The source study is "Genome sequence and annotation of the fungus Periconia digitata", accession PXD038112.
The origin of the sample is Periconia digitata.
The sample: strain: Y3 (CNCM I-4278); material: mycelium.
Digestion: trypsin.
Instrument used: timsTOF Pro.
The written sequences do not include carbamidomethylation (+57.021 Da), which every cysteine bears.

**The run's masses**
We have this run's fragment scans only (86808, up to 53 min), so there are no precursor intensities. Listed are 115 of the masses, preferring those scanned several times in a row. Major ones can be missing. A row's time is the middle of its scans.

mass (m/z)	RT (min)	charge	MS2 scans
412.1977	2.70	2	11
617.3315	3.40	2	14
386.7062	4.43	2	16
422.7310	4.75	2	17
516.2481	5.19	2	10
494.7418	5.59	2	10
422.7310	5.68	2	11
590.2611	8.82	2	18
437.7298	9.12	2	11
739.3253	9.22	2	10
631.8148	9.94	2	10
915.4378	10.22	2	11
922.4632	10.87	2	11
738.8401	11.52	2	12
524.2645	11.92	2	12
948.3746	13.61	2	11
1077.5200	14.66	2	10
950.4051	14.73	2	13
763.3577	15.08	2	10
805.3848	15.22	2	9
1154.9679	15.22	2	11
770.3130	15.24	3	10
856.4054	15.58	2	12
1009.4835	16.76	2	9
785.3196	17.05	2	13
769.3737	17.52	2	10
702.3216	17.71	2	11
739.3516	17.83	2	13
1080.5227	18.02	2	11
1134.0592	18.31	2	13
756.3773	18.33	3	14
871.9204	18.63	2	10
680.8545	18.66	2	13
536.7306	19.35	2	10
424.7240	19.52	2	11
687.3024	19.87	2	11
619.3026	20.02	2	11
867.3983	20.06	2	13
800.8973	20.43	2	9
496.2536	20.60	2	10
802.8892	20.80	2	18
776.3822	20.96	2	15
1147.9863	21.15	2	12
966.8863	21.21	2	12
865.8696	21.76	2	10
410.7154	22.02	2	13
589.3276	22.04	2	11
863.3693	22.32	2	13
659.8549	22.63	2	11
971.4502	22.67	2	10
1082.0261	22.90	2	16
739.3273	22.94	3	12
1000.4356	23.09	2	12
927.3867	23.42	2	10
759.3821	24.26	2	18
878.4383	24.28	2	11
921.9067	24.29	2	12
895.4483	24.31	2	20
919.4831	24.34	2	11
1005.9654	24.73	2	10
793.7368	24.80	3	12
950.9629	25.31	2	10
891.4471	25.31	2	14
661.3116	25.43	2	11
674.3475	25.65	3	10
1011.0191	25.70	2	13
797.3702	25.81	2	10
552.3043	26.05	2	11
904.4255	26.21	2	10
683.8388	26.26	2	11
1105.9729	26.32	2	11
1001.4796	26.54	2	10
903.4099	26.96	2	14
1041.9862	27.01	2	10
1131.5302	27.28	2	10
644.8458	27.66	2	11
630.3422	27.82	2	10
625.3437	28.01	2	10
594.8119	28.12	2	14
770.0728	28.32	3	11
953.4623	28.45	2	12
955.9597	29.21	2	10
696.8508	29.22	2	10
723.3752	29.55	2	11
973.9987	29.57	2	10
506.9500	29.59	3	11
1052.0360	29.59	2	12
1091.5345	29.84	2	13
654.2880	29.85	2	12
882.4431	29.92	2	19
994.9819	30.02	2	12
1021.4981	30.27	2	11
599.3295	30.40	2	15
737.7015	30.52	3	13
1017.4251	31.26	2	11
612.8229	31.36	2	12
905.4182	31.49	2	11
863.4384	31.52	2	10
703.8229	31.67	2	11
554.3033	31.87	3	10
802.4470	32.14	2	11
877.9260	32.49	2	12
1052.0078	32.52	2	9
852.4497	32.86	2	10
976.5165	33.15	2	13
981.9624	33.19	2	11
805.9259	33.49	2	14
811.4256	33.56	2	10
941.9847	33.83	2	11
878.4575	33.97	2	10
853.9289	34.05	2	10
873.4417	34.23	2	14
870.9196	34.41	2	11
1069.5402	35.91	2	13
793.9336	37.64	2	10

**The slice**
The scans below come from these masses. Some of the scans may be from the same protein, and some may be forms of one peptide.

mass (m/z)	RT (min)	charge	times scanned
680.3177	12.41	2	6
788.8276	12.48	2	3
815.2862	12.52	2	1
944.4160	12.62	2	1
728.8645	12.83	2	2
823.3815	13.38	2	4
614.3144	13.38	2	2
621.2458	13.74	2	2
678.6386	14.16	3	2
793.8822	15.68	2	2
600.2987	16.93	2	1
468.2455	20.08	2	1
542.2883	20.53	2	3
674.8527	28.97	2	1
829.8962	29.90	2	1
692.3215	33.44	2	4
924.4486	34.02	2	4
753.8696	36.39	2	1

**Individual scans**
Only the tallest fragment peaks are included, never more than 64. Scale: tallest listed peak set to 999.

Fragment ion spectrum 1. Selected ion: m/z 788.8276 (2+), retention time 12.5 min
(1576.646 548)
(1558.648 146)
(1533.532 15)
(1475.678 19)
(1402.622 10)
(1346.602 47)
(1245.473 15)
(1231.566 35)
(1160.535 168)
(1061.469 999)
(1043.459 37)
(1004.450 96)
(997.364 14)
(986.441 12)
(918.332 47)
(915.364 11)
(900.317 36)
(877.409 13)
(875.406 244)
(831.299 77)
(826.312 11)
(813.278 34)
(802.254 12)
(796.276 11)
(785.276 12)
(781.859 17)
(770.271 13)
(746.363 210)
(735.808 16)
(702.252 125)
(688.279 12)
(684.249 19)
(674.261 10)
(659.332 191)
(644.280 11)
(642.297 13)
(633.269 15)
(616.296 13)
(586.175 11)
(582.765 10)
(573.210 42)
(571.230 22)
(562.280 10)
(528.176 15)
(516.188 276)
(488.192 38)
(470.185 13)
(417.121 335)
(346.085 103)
Fragment assignments:
- y10, 1061.469
- precursor, 1576.646
- b4, 417.121
- b5, 516.188
- y8, 875.406
- y7, 746.363
- y6, 659.332
- y11, 1160.535
- b7, 702.252
- b3, 346.085
- y9, 1004.450
- b8, 831.299
- y13, 1346.602
- b9, 918.332
- b6, 573.210
- y10-H2O, 1043.459
- b9-H2O, 900.317
- y12, 1231.566
- b8-H2O, 813.278
- b7-H2O, 684.249
- b12, 1245.473
- b10-H2O, 997.364
- y12^2, 616.296
- y6-NH3, 642.297
- y9-H2O, 986.441
- a7, 674.261
- y5, 562.280
Call: DDDAVGEESPTENAK
How sure: 99%

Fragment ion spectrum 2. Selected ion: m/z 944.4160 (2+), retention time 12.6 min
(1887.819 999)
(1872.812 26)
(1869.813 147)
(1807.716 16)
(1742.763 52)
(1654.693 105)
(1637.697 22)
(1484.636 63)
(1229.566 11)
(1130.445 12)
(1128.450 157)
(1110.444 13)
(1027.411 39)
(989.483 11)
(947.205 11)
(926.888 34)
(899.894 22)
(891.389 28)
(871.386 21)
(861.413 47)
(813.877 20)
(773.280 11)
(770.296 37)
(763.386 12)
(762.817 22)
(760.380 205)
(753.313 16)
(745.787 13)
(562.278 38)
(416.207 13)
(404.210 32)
Fragment assignments:
- precursor, 1887.819
- y9, 760.380
- b10, 1128.450
- b14, 1484.636
- b9, 1027.411
- y7, 562.278
- b7, 770.296
- y5, 404.210
- b18-NH3^2, 891.389
- b18^2, 899.894
- b15-NH3^2, 762.817
- b16-NH3, 1637.697
- b17^2, 871.386
- b10-H2O, 1110.444
- y11, 989.483
- y13-H2O, 1229.566
Call: SHSQSNEEQTPTGTGLSGA
How sure: 90%

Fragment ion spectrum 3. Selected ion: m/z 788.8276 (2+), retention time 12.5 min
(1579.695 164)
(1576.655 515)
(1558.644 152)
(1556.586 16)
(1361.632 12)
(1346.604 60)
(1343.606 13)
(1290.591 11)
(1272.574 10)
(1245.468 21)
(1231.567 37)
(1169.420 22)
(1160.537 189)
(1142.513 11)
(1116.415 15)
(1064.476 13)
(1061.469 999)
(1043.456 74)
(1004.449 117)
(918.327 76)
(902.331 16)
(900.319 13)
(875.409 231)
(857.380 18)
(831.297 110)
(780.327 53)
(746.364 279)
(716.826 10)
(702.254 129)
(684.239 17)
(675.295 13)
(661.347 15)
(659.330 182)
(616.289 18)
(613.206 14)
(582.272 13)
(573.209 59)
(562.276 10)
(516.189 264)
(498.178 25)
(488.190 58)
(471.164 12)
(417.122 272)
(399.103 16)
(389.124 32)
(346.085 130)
Same precursor as scan 1 and at about the same time. The peaks in common include scan 1's y7, y8, y9, y10, y11, y12, y12^2 and y13.
Fragment assignments:
- y10, 1061.469
- precursor, 1576.655
- y7, 746.364
- b4, 417.122
- b5, 516.189
- y8, 875.409
- y11, 1160.537
- y6, 659.330
- b3, 346.085
- b7, 702.254
- y9, 1004.449
- b8, 831.297
- b9, 918.327
- y10-H2O, 1043.456
- y13, 1346.604
- b6, 573.209
- y12, 1231.567
- b5-H2O, 498.178
- b12, 1245.468
- y12^2, 616.289
- b7-H2O, 684.239
- b11, 1116.415
- b9-H2O, 900.319
- y11-H2O, 1142.513
- y5, 562.276
Call: DDDAVGEESPTENAK
How sure: 99%

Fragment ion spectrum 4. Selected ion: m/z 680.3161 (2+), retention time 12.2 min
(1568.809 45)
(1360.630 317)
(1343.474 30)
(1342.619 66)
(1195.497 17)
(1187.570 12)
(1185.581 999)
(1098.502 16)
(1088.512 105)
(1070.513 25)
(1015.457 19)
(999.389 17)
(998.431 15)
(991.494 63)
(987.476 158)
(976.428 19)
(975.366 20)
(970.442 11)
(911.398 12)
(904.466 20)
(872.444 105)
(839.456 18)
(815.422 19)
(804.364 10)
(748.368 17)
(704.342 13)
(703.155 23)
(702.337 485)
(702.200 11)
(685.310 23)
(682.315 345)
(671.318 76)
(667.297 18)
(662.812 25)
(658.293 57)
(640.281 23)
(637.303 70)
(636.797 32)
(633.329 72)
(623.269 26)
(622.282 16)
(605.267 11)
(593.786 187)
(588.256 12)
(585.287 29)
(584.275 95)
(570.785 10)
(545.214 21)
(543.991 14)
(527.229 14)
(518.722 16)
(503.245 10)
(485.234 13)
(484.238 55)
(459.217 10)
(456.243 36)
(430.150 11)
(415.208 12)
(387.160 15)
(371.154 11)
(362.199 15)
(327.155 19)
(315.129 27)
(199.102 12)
Fragment assignments:
- y11, 1185.581
- y6, 702.337
- y9, 987.476
- y10, 1088.512
- y8, 872.444
- y11-H2O^2, 584.275
- precursor-H2O^2, 671.318
- b7, 658.293
- PTDGL internal, 484.238
- y12^2, 636.797
- y10-H2O, 1070.513
- y6-NH3, 685.310
- b7-H2O, 640.281
- b6, 545.214
- y7, 815.422
- b12-H2O, 1195.497
- y3, 362.199
- b10, 998.431
- y9-H2O^2, 485.234
- y5-NH3, 588.256
- PTDG internal, 371.154
- y9-NH3, 970.442
- y4-NH3, 459.217
Call: SSPTDGLPENSQK
How sure: 99%

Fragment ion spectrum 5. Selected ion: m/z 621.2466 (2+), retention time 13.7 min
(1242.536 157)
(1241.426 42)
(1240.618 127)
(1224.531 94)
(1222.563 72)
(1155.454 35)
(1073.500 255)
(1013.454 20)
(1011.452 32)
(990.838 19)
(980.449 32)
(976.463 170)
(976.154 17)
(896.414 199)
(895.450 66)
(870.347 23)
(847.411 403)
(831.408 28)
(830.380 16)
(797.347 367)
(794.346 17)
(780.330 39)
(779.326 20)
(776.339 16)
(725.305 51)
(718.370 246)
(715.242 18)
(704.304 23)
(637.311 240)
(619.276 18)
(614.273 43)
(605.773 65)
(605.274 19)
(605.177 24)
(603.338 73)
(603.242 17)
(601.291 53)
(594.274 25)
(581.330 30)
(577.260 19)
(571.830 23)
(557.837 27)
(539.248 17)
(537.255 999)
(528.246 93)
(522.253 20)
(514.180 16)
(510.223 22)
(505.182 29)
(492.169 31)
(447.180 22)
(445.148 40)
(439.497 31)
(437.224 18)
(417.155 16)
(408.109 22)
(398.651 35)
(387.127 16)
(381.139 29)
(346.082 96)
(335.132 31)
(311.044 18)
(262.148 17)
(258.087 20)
Fragment assignments:
- y6, 797.347
- y5, 637.311
- y7, 896.414
- b3, 346.082
- b4, 445.148
- y6-NH3, 780.330
- y8, 1011.452
- b5, 605.177
- y6-H2O, 779.326
- y4-H2O, 522.253
- a4, 417.155
- CPE internal, 387.127
Call: DDDVCPEYTK
How sure: 65%
Alternative assignments: something unlisted [35%]

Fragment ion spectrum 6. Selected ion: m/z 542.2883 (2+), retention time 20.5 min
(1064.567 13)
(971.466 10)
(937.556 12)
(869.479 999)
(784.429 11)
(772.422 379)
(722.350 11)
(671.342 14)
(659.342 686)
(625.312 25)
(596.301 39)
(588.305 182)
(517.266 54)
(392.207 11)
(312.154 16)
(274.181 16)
Fragment assignments:
- y8, 869.479
- y6, 659.342
- y7, 772.422
- y5, 588.305
- y4, 517.266
- PLAANE internal, 596.301
- b3, 312.154
- y2, 274.181
Call: DVPLAANEVR
How sure: 99%

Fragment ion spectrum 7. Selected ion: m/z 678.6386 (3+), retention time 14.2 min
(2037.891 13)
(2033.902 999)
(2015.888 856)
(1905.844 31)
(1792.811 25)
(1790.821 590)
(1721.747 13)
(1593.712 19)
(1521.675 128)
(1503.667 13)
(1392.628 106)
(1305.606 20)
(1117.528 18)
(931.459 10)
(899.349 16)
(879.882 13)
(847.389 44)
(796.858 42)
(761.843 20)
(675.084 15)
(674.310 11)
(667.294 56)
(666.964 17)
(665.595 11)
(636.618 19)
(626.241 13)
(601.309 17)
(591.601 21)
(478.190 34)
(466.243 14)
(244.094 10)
Fragment assignments:
- precursor, 2033.902
- y17, 1790.821
- y14, 1521.675
- y13, 1392.628
- y16^2, 847.389
- y15^2, 796.858
- y18, 1905.844
- y12, 1305.606
- y10, 1117.528
- y5, 601.309
- b9-H2O, 899.349
- y8^2, 466.243
- y14-H2O, 1503.667
- b17^2, 879.882
- b2, 244.094
- y8, 931.459
Call: QDPTAESSTADSKDPLDEK
How sure: 99%

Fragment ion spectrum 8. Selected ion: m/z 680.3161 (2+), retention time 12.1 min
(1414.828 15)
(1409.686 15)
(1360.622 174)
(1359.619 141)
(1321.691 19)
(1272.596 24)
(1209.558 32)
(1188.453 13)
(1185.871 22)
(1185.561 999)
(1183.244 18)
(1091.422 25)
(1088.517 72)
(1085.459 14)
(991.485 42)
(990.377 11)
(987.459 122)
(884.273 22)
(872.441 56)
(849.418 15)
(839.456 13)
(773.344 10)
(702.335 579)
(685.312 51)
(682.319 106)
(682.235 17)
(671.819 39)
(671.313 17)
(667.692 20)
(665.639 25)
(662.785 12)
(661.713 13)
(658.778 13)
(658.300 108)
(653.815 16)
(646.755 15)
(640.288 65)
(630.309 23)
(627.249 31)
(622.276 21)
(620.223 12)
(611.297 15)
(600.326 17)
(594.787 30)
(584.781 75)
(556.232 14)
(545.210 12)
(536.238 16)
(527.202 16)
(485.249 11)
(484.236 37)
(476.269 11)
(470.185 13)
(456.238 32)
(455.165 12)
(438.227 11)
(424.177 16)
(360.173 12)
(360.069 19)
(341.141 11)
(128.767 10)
Same precursor as scan 4 and at about the same time. Shared peaks include scan 4's b6, b7, y6, y8, y9, y10 and y11.
Fragment assignments:
- y11, 1185.561
- y6, 702.335
- precursor isotope, 1360.622
- precursor, 1359.619
- y9, 987.459
- b7, 658.300
- y11-NH3^2, 584.781
- y10, 1088.517
- b7-H2O, 640.288
- y8, 872.441
- y6-NH3, 685.312
- PTDGL internal, 484.236
- y12, 1272.596
- precursor-H2O^2, 671.313
- b6-H2O, 527.202
- y10-NH3^2, 536.238
- b11, 1085.459
- PENSQ internal, 556.232
- b5-H2O, 470.185
- b6, 545.210
- PEN internal, 341.141
Call: SSPTDGLPENSQK
How sure: 99%

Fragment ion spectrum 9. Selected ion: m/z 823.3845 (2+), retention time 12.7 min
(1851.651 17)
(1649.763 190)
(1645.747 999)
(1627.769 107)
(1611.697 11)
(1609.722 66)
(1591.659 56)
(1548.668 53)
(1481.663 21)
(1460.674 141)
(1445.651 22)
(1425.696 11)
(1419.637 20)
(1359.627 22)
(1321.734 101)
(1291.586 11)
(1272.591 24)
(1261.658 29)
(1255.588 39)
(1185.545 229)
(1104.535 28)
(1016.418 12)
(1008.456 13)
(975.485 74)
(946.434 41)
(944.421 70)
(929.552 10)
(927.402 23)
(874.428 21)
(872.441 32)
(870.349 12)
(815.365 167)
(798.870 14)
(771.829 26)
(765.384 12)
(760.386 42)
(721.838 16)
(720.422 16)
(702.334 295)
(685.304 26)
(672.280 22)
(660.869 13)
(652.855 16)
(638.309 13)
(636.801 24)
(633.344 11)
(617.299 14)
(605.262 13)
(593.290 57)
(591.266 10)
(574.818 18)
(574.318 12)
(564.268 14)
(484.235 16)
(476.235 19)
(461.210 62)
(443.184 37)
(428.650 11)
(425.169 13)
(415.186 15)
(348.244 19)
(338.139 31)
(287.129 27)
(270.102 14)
Relative to scan 4, this peptide measures about 286.14 Da heavier. The peaks in common include that scan's y6, y8 and y12^2. Moved by the same mass: scan 4's b7 to 944.421 (b10 here).
Fragment assignments:
- precursor, 1645.747
- y6, 702.334
- y14, 1460.674
- b10, 944.421
- y11^2, 593.290
- b5-H2O, 443.184
- y8, 872.441
- b3, 287.129
- y6-NH3, 685.304
- y12, 1272.591
- y12^2, 636.801
- b10-NH3, 927.402
- y13, 1359.627
- y14-H2O^2, 721.838
- PTDGL internal, 484.235
- b3-NH3, 270.102
Call: NATSSPTDGLPENSQK
How sure: 90%

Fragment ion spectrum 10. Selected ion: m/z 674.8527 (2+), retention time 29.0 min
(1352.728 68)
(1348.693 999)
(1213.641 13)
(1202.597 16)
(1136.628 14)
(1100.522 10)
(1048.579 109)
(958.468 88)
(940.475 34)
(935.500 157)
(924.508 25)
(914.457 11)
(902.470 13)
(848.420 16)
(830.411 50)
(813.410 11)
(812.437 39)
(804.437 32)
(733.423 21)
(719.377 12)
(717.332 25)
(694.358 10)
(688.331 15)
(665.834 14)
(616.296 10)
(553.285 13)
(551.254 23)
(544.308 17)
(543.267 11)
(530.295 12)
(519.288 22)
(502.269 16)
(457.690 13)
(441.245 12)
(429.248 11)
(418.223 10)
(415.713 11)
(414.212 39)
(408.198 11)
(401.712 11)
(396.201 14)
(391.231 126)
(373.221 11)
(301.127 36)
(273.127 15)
Fragment assignments:
- precursor, 1348.693
- y8, 935.500
- y3, 391.231
- y9, 1048.579
- b8, 958.468
- b7, 830.411
- b3, 414.212
- b2, 301.127
- b8-H2O, 940.475
- b6, 717.332
- y4, 519.288
- y6, 733.423
- y4-NH3, 502.269
- b10, 1202.597
- b3-H2O, 396.201
- y3-H2O, 373.221
- b7^2, 415.713
- b5, 616.296
Call: HYLMATLQPFK
How sure: 99%

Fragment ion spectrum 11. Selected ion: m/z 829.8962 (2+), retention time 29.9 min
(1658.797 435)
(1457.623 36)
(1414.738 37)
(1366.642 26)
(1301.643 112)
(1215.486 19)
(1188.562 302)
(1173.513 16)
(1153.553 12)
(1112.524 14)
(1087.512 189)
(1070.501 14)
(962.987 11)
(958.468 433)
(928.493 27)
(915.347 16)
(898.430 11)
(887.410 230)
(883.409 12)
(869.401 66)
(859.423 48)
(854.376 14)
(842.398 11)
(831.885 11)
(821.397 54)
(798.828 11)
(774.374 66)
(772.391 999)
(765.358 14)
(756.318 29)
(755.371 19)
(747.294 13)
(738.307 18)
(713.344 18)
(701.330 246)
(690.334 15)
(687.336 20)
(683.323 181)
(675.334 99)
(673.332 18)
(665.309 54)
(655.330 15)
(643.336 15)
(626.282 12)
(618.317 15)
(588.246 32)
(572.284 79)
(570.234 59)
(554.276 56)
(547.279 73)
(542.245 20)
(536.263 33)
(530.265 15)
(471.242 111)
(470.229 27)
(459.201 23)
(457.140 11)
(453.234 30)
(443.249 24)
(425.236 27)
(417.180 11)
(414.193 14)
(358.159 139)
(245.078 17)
Fragment assignments:
- y8, 772.391
- precursor, 1658.797
- y9, 958.468
- y11, 1188.562
- b6, 701.330
- b7, 887.410
- y10, 1087.512
- b6-H2O, 683.323
- b3, 358.159
- y12, 1301.643
- b4, 471.242
- y7, 675.334
- b5, 572.284
- y5, 547.279
- b7-H2O, 869.401
- b5-H2O, 554.276
- y13, 1414.738
- b4-H2O, 453.234
- a4, 443.249
- y8-NH3, 755.371
- a6, 673.332
- b2, 245.078
- y6, 618.317
- b10, 1112.524
Call: EDIITEWPGAGNQTK
How sure: 99%

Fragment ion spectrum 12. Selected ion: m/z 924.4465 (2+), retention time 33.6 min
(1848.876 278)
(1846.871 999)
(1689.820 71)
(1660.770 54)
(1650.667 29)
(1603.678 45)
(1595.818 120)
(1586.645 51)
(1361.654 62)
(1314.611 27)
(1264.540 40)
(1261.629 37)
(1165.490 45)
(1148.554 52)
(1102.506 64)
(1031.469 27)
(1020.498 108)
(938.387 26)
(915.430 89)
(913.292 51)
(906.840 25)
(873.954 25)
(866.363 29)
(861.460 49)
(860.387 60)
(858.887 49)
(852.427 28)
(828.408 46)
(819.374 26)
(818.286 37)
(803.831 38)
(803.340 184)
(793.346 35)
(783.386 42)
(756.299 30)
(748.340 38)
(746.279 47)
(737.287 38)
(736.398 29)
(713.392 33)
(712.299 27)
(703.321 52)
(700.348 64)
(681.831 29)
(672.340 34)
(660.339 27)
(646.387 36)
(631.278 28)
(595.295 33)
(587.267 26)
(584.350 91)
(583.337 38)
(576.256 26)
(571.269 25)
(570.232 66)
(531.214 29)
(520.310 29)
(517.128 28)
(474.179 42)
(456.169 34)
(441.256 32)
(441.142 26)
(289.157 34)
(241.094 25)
Fragment assignments:
- y8, 1020.498
- y5, 584.350
- precursor-H2O^2, 915.430
- b5-NH3, 570.232
- b6, 700.348
- y9, 1148.554
- b7, 828.408
- b4, 474.179
- b10, 1264.540
- y10, 1261.629
- b4-H2O, 456.169
- y2, 289.157
- y6, 713.392
- b5, 587.267
Call: TNEEILQCFEPVVNR
How sure: 99%

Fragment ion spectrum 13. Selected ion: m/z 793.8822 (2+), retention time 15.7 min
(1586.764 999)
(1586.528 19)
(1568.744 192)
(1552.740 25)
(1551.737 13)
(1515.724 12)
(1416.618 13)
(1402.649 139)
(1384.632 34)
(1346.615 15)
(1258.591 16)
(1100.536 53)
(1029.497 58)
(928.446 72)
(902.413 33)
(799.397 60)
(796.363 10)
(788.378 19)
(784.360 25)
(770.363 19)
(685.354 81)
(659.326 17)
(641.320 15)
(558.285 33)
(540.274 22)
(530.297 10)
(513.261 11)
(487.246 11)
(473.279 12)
Fragment assignments:
- precursor, 1586.764
- y14, 1402.649
- y6, 685.354
- y8, 928.446
- y7, 799.397
- y9, 1029.497
- y10, 1100.536
- y14-H2O, 1384.632
- b10, 902.413
- b7, 558.285
- b7-H2O, 540.274
- b9-H2O, 770.363
- b9, 788.378
- b8, 659.326
- y12, 1258.591
- b8-H2O, 641.320
- y4, 473.279
- y15, 1515.724
- b6, 487.246
Call: AIGSGTATENPDANLR
How sure: 99%

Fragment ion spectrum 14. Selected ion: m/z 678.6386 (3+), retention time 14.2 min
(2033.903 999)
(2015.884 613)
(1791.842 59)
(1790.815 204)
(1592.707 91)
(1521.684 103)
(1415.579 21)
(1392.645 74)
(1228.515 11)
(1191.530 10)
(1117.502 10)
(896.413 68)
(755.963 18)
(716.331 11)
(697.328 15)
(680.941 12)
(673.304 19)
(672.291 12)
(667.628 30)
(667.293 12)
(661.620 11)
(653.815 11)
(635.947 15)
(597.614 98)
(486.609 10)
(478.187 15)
The same precursor as scan 7 and at about the same time. Recurring here: that scan's y13, y14 and y17.
Fragment assignments:
- precursor, 2033.903
- y17, 1790.815
- y14, 1521.684
- y17^3, 597.614
- y15, 1592.707
- y13, 1392.645
- b14-H2O, 1415.579
Call: QDPTAESSTADSKDPLDEK
How sure: 60%
Alternative assignments: something unlisted [40%]

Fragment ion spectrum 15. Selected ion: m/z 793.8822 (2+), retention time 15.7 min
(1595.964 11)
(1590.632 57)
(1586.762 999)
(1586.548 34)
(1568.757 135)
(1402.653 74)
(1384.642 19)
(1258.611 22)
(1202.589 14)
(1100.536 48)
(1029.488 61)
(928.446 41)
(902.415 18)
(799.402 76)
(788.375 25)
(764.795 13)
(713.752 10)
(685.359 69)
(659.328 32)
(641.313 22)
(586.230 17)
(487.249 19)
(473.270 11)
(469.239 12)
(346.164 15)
Same precursor as scan 13 and at about the same time. Shared peaks include scan 13's b10, y6, y7, y8, y9, y10, y12 and y14.
Fragment assignments:
- precursor, 1586.762
- y7, 799.402
- y14, 1402.653
- y6, 685.359
- y9, 1029.488
- y10, 1100.536
- y8, 928.446
- b8, 659.328
- b9, 788.375
- b8-H2O, 641.313
- y12, 1258.611
- y14-H2O, 1384.642
- b6, 487.249
- b10, 902.415
- b6-H2O, 469.239
Call: AIGSGTATENPDANLR
How sure: 90%

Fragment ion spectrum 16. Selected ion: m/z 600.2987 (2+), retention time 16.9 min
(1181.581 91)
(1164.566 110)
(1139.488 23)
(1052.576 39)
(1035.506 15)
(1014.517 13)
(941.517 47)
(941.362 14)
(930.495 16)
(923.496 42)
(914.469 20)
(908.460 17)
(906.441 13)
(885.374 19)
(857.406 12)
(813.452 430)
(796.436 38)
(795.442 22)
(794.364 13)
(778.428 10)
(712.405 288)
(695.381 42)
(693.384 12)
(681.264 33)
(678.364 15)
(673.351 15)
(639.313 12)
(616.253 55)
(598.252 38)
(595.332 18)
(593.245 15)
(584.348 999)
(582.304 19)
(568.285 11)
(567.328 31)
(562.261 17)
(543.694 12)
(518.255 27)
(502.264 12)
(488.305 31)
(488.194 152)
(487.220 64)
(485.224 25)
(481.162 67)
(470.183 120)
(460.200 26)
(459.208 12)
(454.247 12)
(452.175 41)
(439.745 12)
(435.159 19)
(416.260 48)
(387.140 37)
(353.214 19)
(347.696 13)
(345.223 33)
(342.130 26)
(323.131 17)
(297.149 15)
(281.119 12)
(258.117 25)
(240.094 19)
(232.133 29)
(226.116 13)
Fragment assignments:
- y6, 584.348
- y8, 813.452
- y7, 712.405
- b4, 488.194
- b4-H2O, 470.183
- b5, 616.253
- y4, 416.260
- y9, 941.517
- y9-H2O, 923.496
- y7-NH3, 695.381
- y3, 345.223
- a4, 460.200
- y8-H2O, 795.442
- PAAL internal, 353.214
- QP internal, 226.116
Call: (ac)-SEQTQPAALGR
How sure: 99%

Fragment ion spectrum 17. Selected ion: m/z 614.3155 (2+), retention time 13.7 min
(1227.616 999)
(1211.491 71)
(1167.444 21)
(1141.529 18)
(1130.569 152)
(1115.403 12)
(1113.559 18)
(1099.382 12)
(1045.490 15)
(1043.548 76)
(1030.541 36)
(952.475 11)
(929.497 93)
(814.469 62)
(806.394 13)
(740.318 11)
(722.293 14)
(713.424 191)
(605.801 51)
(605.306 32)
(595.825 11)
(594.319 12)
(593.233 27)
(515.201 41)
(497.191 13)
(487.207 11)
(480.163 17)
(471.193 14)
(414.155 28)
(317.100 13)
Fragment assignments:
- precursor, 1227.616
- y6, 713.424
- y10, 1130.569
- y8, 929.497
- y9, 1043.548
- y7, 814.469
- precursor-NH3^2, 605.801
- b5, 515.201
- precursor-H2O^2, 605.306
- b4, 414.155
- y10-NH3, 1113.559
- b7-H2O, 722.293
- b5-H2O, 497.191
- a5, 487.207
- b9, 952.475
- b7, 740.318
Call: PSNDTPQIVTR
How sure: 99%

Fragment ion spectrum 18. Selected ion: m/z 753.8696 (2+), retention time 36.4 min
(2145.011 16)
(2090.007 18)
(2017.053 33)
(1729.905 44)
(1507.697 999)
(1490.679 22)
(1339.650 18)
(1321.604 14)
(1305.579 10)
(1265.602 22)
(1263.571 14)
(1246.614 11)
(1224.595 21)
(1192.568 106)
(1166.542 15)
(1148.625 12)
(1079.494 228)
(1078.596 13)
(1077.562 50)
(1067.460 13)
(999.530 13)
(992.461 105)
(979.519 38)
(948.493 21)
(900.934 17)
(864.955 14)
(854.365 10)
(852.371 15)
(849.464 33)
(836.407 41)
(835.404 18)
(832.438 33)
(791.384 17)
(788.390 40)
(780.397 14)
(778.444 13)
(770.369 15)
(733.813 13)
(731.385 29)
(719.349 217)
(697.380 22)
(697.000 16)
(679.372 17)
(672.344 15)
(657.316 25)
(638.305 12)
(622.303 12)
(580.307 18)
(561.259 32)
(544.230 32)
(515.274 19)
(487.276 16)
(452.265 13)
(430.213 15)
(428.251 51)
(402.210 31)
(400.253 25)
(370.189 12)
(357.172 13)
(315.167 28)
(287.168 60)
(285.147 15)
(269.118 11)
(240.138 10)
Fragment assignments:
- y9, 1079.494
- y6, 719.349
- b11, 1192.568
- y8, 992.461
- a4, 287.168
- b5, 428.251
- b8, 788.390
- y7, 832.438
- b4, 315.167
- a5, 400.253
- b6, 515.274
- b8-H2O, 770.369
- b12, 1263.571
- y5, 622.303
Call: SGGLLSCLPCFAPK
How sure: 99%
Probably mixed in: GTQAAVEAVVEYLR [z=2] - y4 580.307, b7 657.316, y5 679.372, y6 778.444, y10 1148.625

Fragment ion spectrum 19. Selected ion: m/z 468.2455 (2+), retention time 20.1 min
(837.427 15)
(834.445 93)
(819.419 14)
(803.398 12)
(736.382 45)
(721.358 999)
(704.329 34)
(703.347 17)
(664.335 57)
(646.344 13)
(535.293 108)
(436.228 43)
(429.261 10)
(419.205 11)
Fragment assignments:
- y6, 721.358
- y4, 535.293
- y7, 834.445
- y5, 664.335
- y3, 436.228
- y6-NH3, 704.329
- y6-H2O, 703.347
- y3-NH3, 419.205
Call: TLGEVFNR
How sure: 99%

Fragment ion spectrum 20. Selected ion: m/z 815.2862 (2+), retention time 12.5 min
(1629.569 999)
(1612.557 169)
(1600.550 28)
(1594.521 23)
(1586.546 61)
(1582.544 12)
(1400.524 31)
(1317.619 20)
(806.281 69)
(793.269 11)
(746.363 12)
Fragment assignments:
- precursor, 1629.569
- precursor-H2O^2, 806.281
- y7, 746.363
Call: DDDAVGEESPTENAK plus an iron(III) ion in place of three protons (+52.911 Da), site not determined
How sure: 40%
Alternative assignments: something unlisted [60%]

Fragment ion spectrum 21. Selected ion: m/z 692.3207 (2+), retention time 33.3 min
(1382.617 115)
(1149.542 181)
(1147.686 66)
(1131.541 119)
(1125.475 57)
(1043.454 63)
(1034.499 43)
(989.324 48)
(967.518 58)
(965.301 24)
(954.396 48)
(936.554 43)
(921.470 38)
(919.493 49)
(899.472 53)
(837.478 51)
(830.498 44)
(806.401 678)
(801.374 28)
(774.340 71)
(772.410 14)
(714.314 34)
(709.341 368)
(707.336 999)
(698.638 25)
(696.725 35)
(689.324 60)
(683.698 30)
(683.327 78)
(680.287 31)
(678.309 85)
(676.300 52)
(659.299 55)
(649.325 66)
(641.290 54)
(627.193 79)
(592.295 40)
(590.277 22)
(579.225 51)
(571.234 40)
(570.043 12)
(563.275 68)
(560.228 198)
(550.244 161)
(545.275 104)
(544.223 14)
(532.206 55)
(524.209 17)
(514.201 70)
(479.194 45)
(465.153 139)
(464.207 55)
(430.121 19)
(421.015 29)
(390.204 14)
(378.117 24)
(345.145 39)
Fragment assignments:
- y7, 707.336
- y8, 806.401
- b5-H2O, 560.228
- y11, 1149.542
- b4, 465.153
- y11-H2O, 1131.541
- y5-H2O, 545.275
- precursor-H2O^2, 683.327
- y5, 563.275
- y7-H2O, 689.324
- b6-H2O, 659.299
- y9, 919.493
- y10, 1034.499
Call: SFDDLVGSDGMLK
How sure: 99%

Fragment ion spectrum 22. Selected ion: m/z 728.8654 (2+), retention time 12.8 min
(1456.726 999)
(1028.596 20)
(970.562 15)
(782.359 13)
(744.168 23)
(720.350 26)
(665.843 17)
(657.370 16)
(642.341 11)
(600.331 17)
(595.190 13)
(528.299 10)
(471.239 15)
Fragment assignments:
- precursor-NH3^2, 720.350
- y5, 657.370
- y8, 970.562
- b7-H2O, 782.359
Call: EEEVELAQTRPR
How sure: 60%
Alternative assignments: something unlisted [40%]

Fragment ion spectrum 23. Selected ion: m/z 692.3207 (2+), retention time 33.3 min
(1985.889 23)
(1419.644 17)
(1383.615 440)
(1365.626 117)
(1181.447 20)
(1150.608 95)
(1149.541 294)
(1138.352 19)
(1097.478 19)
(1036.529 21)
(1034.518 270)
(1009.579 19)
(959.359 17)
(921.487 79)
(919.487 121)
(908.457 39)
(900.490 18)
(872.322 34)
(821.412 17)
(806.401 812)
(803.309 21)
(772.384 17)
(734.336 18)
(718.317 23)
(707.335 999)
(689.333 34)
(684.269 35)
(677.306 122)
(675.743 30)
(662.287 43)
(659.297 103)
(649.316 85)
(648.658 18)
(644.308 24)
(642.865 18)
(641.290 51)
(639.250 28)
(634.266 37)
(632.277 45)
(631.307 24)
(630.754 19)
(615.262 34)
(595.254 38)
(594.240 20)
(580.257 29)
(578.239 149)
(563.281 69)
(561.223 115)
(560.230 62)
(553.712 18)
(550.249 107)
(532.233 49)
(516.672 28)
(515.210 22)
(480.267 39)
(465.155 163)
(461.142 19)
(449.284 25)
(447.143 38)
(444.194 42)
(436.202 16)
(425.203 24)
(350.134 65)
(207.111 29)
Same precursor as scan 21 and at about the same time. The peaks in common include scan 21's b4, y5, y7, y8, y9, y10 and y11.
Fragment assignments:
- y7, 707.335
- y8, 806.401
- y11, 1149.541
- y10, 1034.518
- b4, 465.155
- b5, 578.239
- b6, 677.306
- y9, 919.487
- a5, 550.249
- b6-H2O, 659.297
- a6, 649.316
- y5, 563.281
- b3, 350.134
- b5-H2O, 560.230
- b4-H2O, 447.143
- y7-H2O, 689.333
- a2, 207.111
- b7, 734.336
Call: SFDDLVGSDGMLK
How sure: 99%

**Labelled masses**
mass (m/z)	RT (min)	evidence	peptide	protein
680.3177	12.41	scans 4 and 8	SSPTDGLPENSQK	FCP1 homology domain-containing protein (A0A9W4UJV2)
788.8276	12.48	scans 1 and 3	DDDAVGEESPTENAK	FCP1 homology domain-containing protein (A0A9W4UJV2)
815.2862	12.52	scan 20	DDDAVGEESPTENAK with an iron(III) ion in place of three protons (+52.911 Da) (unlocalised) (only a guess)	FCP1 homology domain-containing protein (A0A9W4UJV2), if the peptide is right
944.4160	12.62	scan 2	SHSQSNEEQTPTGTGLSGA	FCP1 homology domain-containing protein (A0A9W4UJV2)
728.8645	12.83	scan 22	EEEVELAQTRPR (uncertain)	Uncharacterized protein (A0A9W4XP31), if the peptide is right
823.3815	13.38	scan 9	NATSSPTDGLPENSQK	FCP1 homology domain-containing protein (A0A9W4UJV2)
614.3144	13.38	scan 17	PSNDTPQIVTR	FCP1 homology domain-containing protein (A0A9W4UJV2)
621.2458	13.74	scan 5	DDDVCPEYTK (uncertain)	Actin-like ATPase domain-containing protein (A0A9W4UI79), if the peptide is right
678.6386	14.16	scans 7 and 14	QDPTAESSTADSKDPLDEK	FCP1 homology domain-containing protein (A0A9W4UJV2)
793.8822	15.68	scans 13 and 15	AIGSGTATENPDANLR	Uncharacterized protein (A0A9W4XP31)
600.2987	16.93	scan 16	(ac)-SEQTQPAALGR	FCP1 homology domain-containing protein (A0A9W4UJV2)
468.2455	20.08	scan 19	TLGEVFNR	Actin-like ATPase domain-containing protein (A0A9W4UI79)
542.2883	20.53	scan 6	DVPLAANEVR	FCP1 homology domain-containing protein (A0A9W4UJV2)
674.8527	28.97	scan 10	HYLMATLQPFK	Actin-like ATPase domain-containing protein (A0A9W4UI79)
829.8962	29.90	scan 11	EDIITEWPGAGNQTK	Actin-like ATPase domain-containing protein (A0A9W4UI79)
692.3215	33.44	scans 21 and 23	SFDDLVGSDGMLK	Uncharacterized protein (A0A9W4XP31)
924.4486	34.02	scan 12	TNEEILQCFEPVVNR	Actin-like ATPase domain-containing protein (A0A9W4UI79)
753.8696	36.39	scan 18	SGGLLSCLPCFAPK	FCP1 homology domain-containing protein (A0A9W4UJV2)

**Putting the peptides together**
- Scans 1, 2, 3, 4, 6, 7, 8, 9, 16, 17 and 18: 9 peptides of FCP1 homology domain-containing protein (PDIGIT_LOCUS10411, A0A9W4UJV2). These scans cover residues 2-12, 35-50, 81-99, 164-192, 211-229, 251-261 and 332-341 of its 572 residues. Scans 14 and 20 may belong here too.
- Scans 10, 11, 12 and 19: 4 peptides of Actin-like ATPase domain-containing protein (PDIGIT_LOCUS9560, A0A9W4UI79). These scans cover residues 193-207, 297-304, 486-500 and 582-592 of its 732 residues. Scan 5 may belong here too.
- Scans 13, 15, 21 and 23: 2 peptides of Uncharacterized protein (PDIGIT_LOCUS386, A0A9W4XP31). These scans cover residues 155-167 and 176-191 of its 418 residues. Scan 22 may belong here too.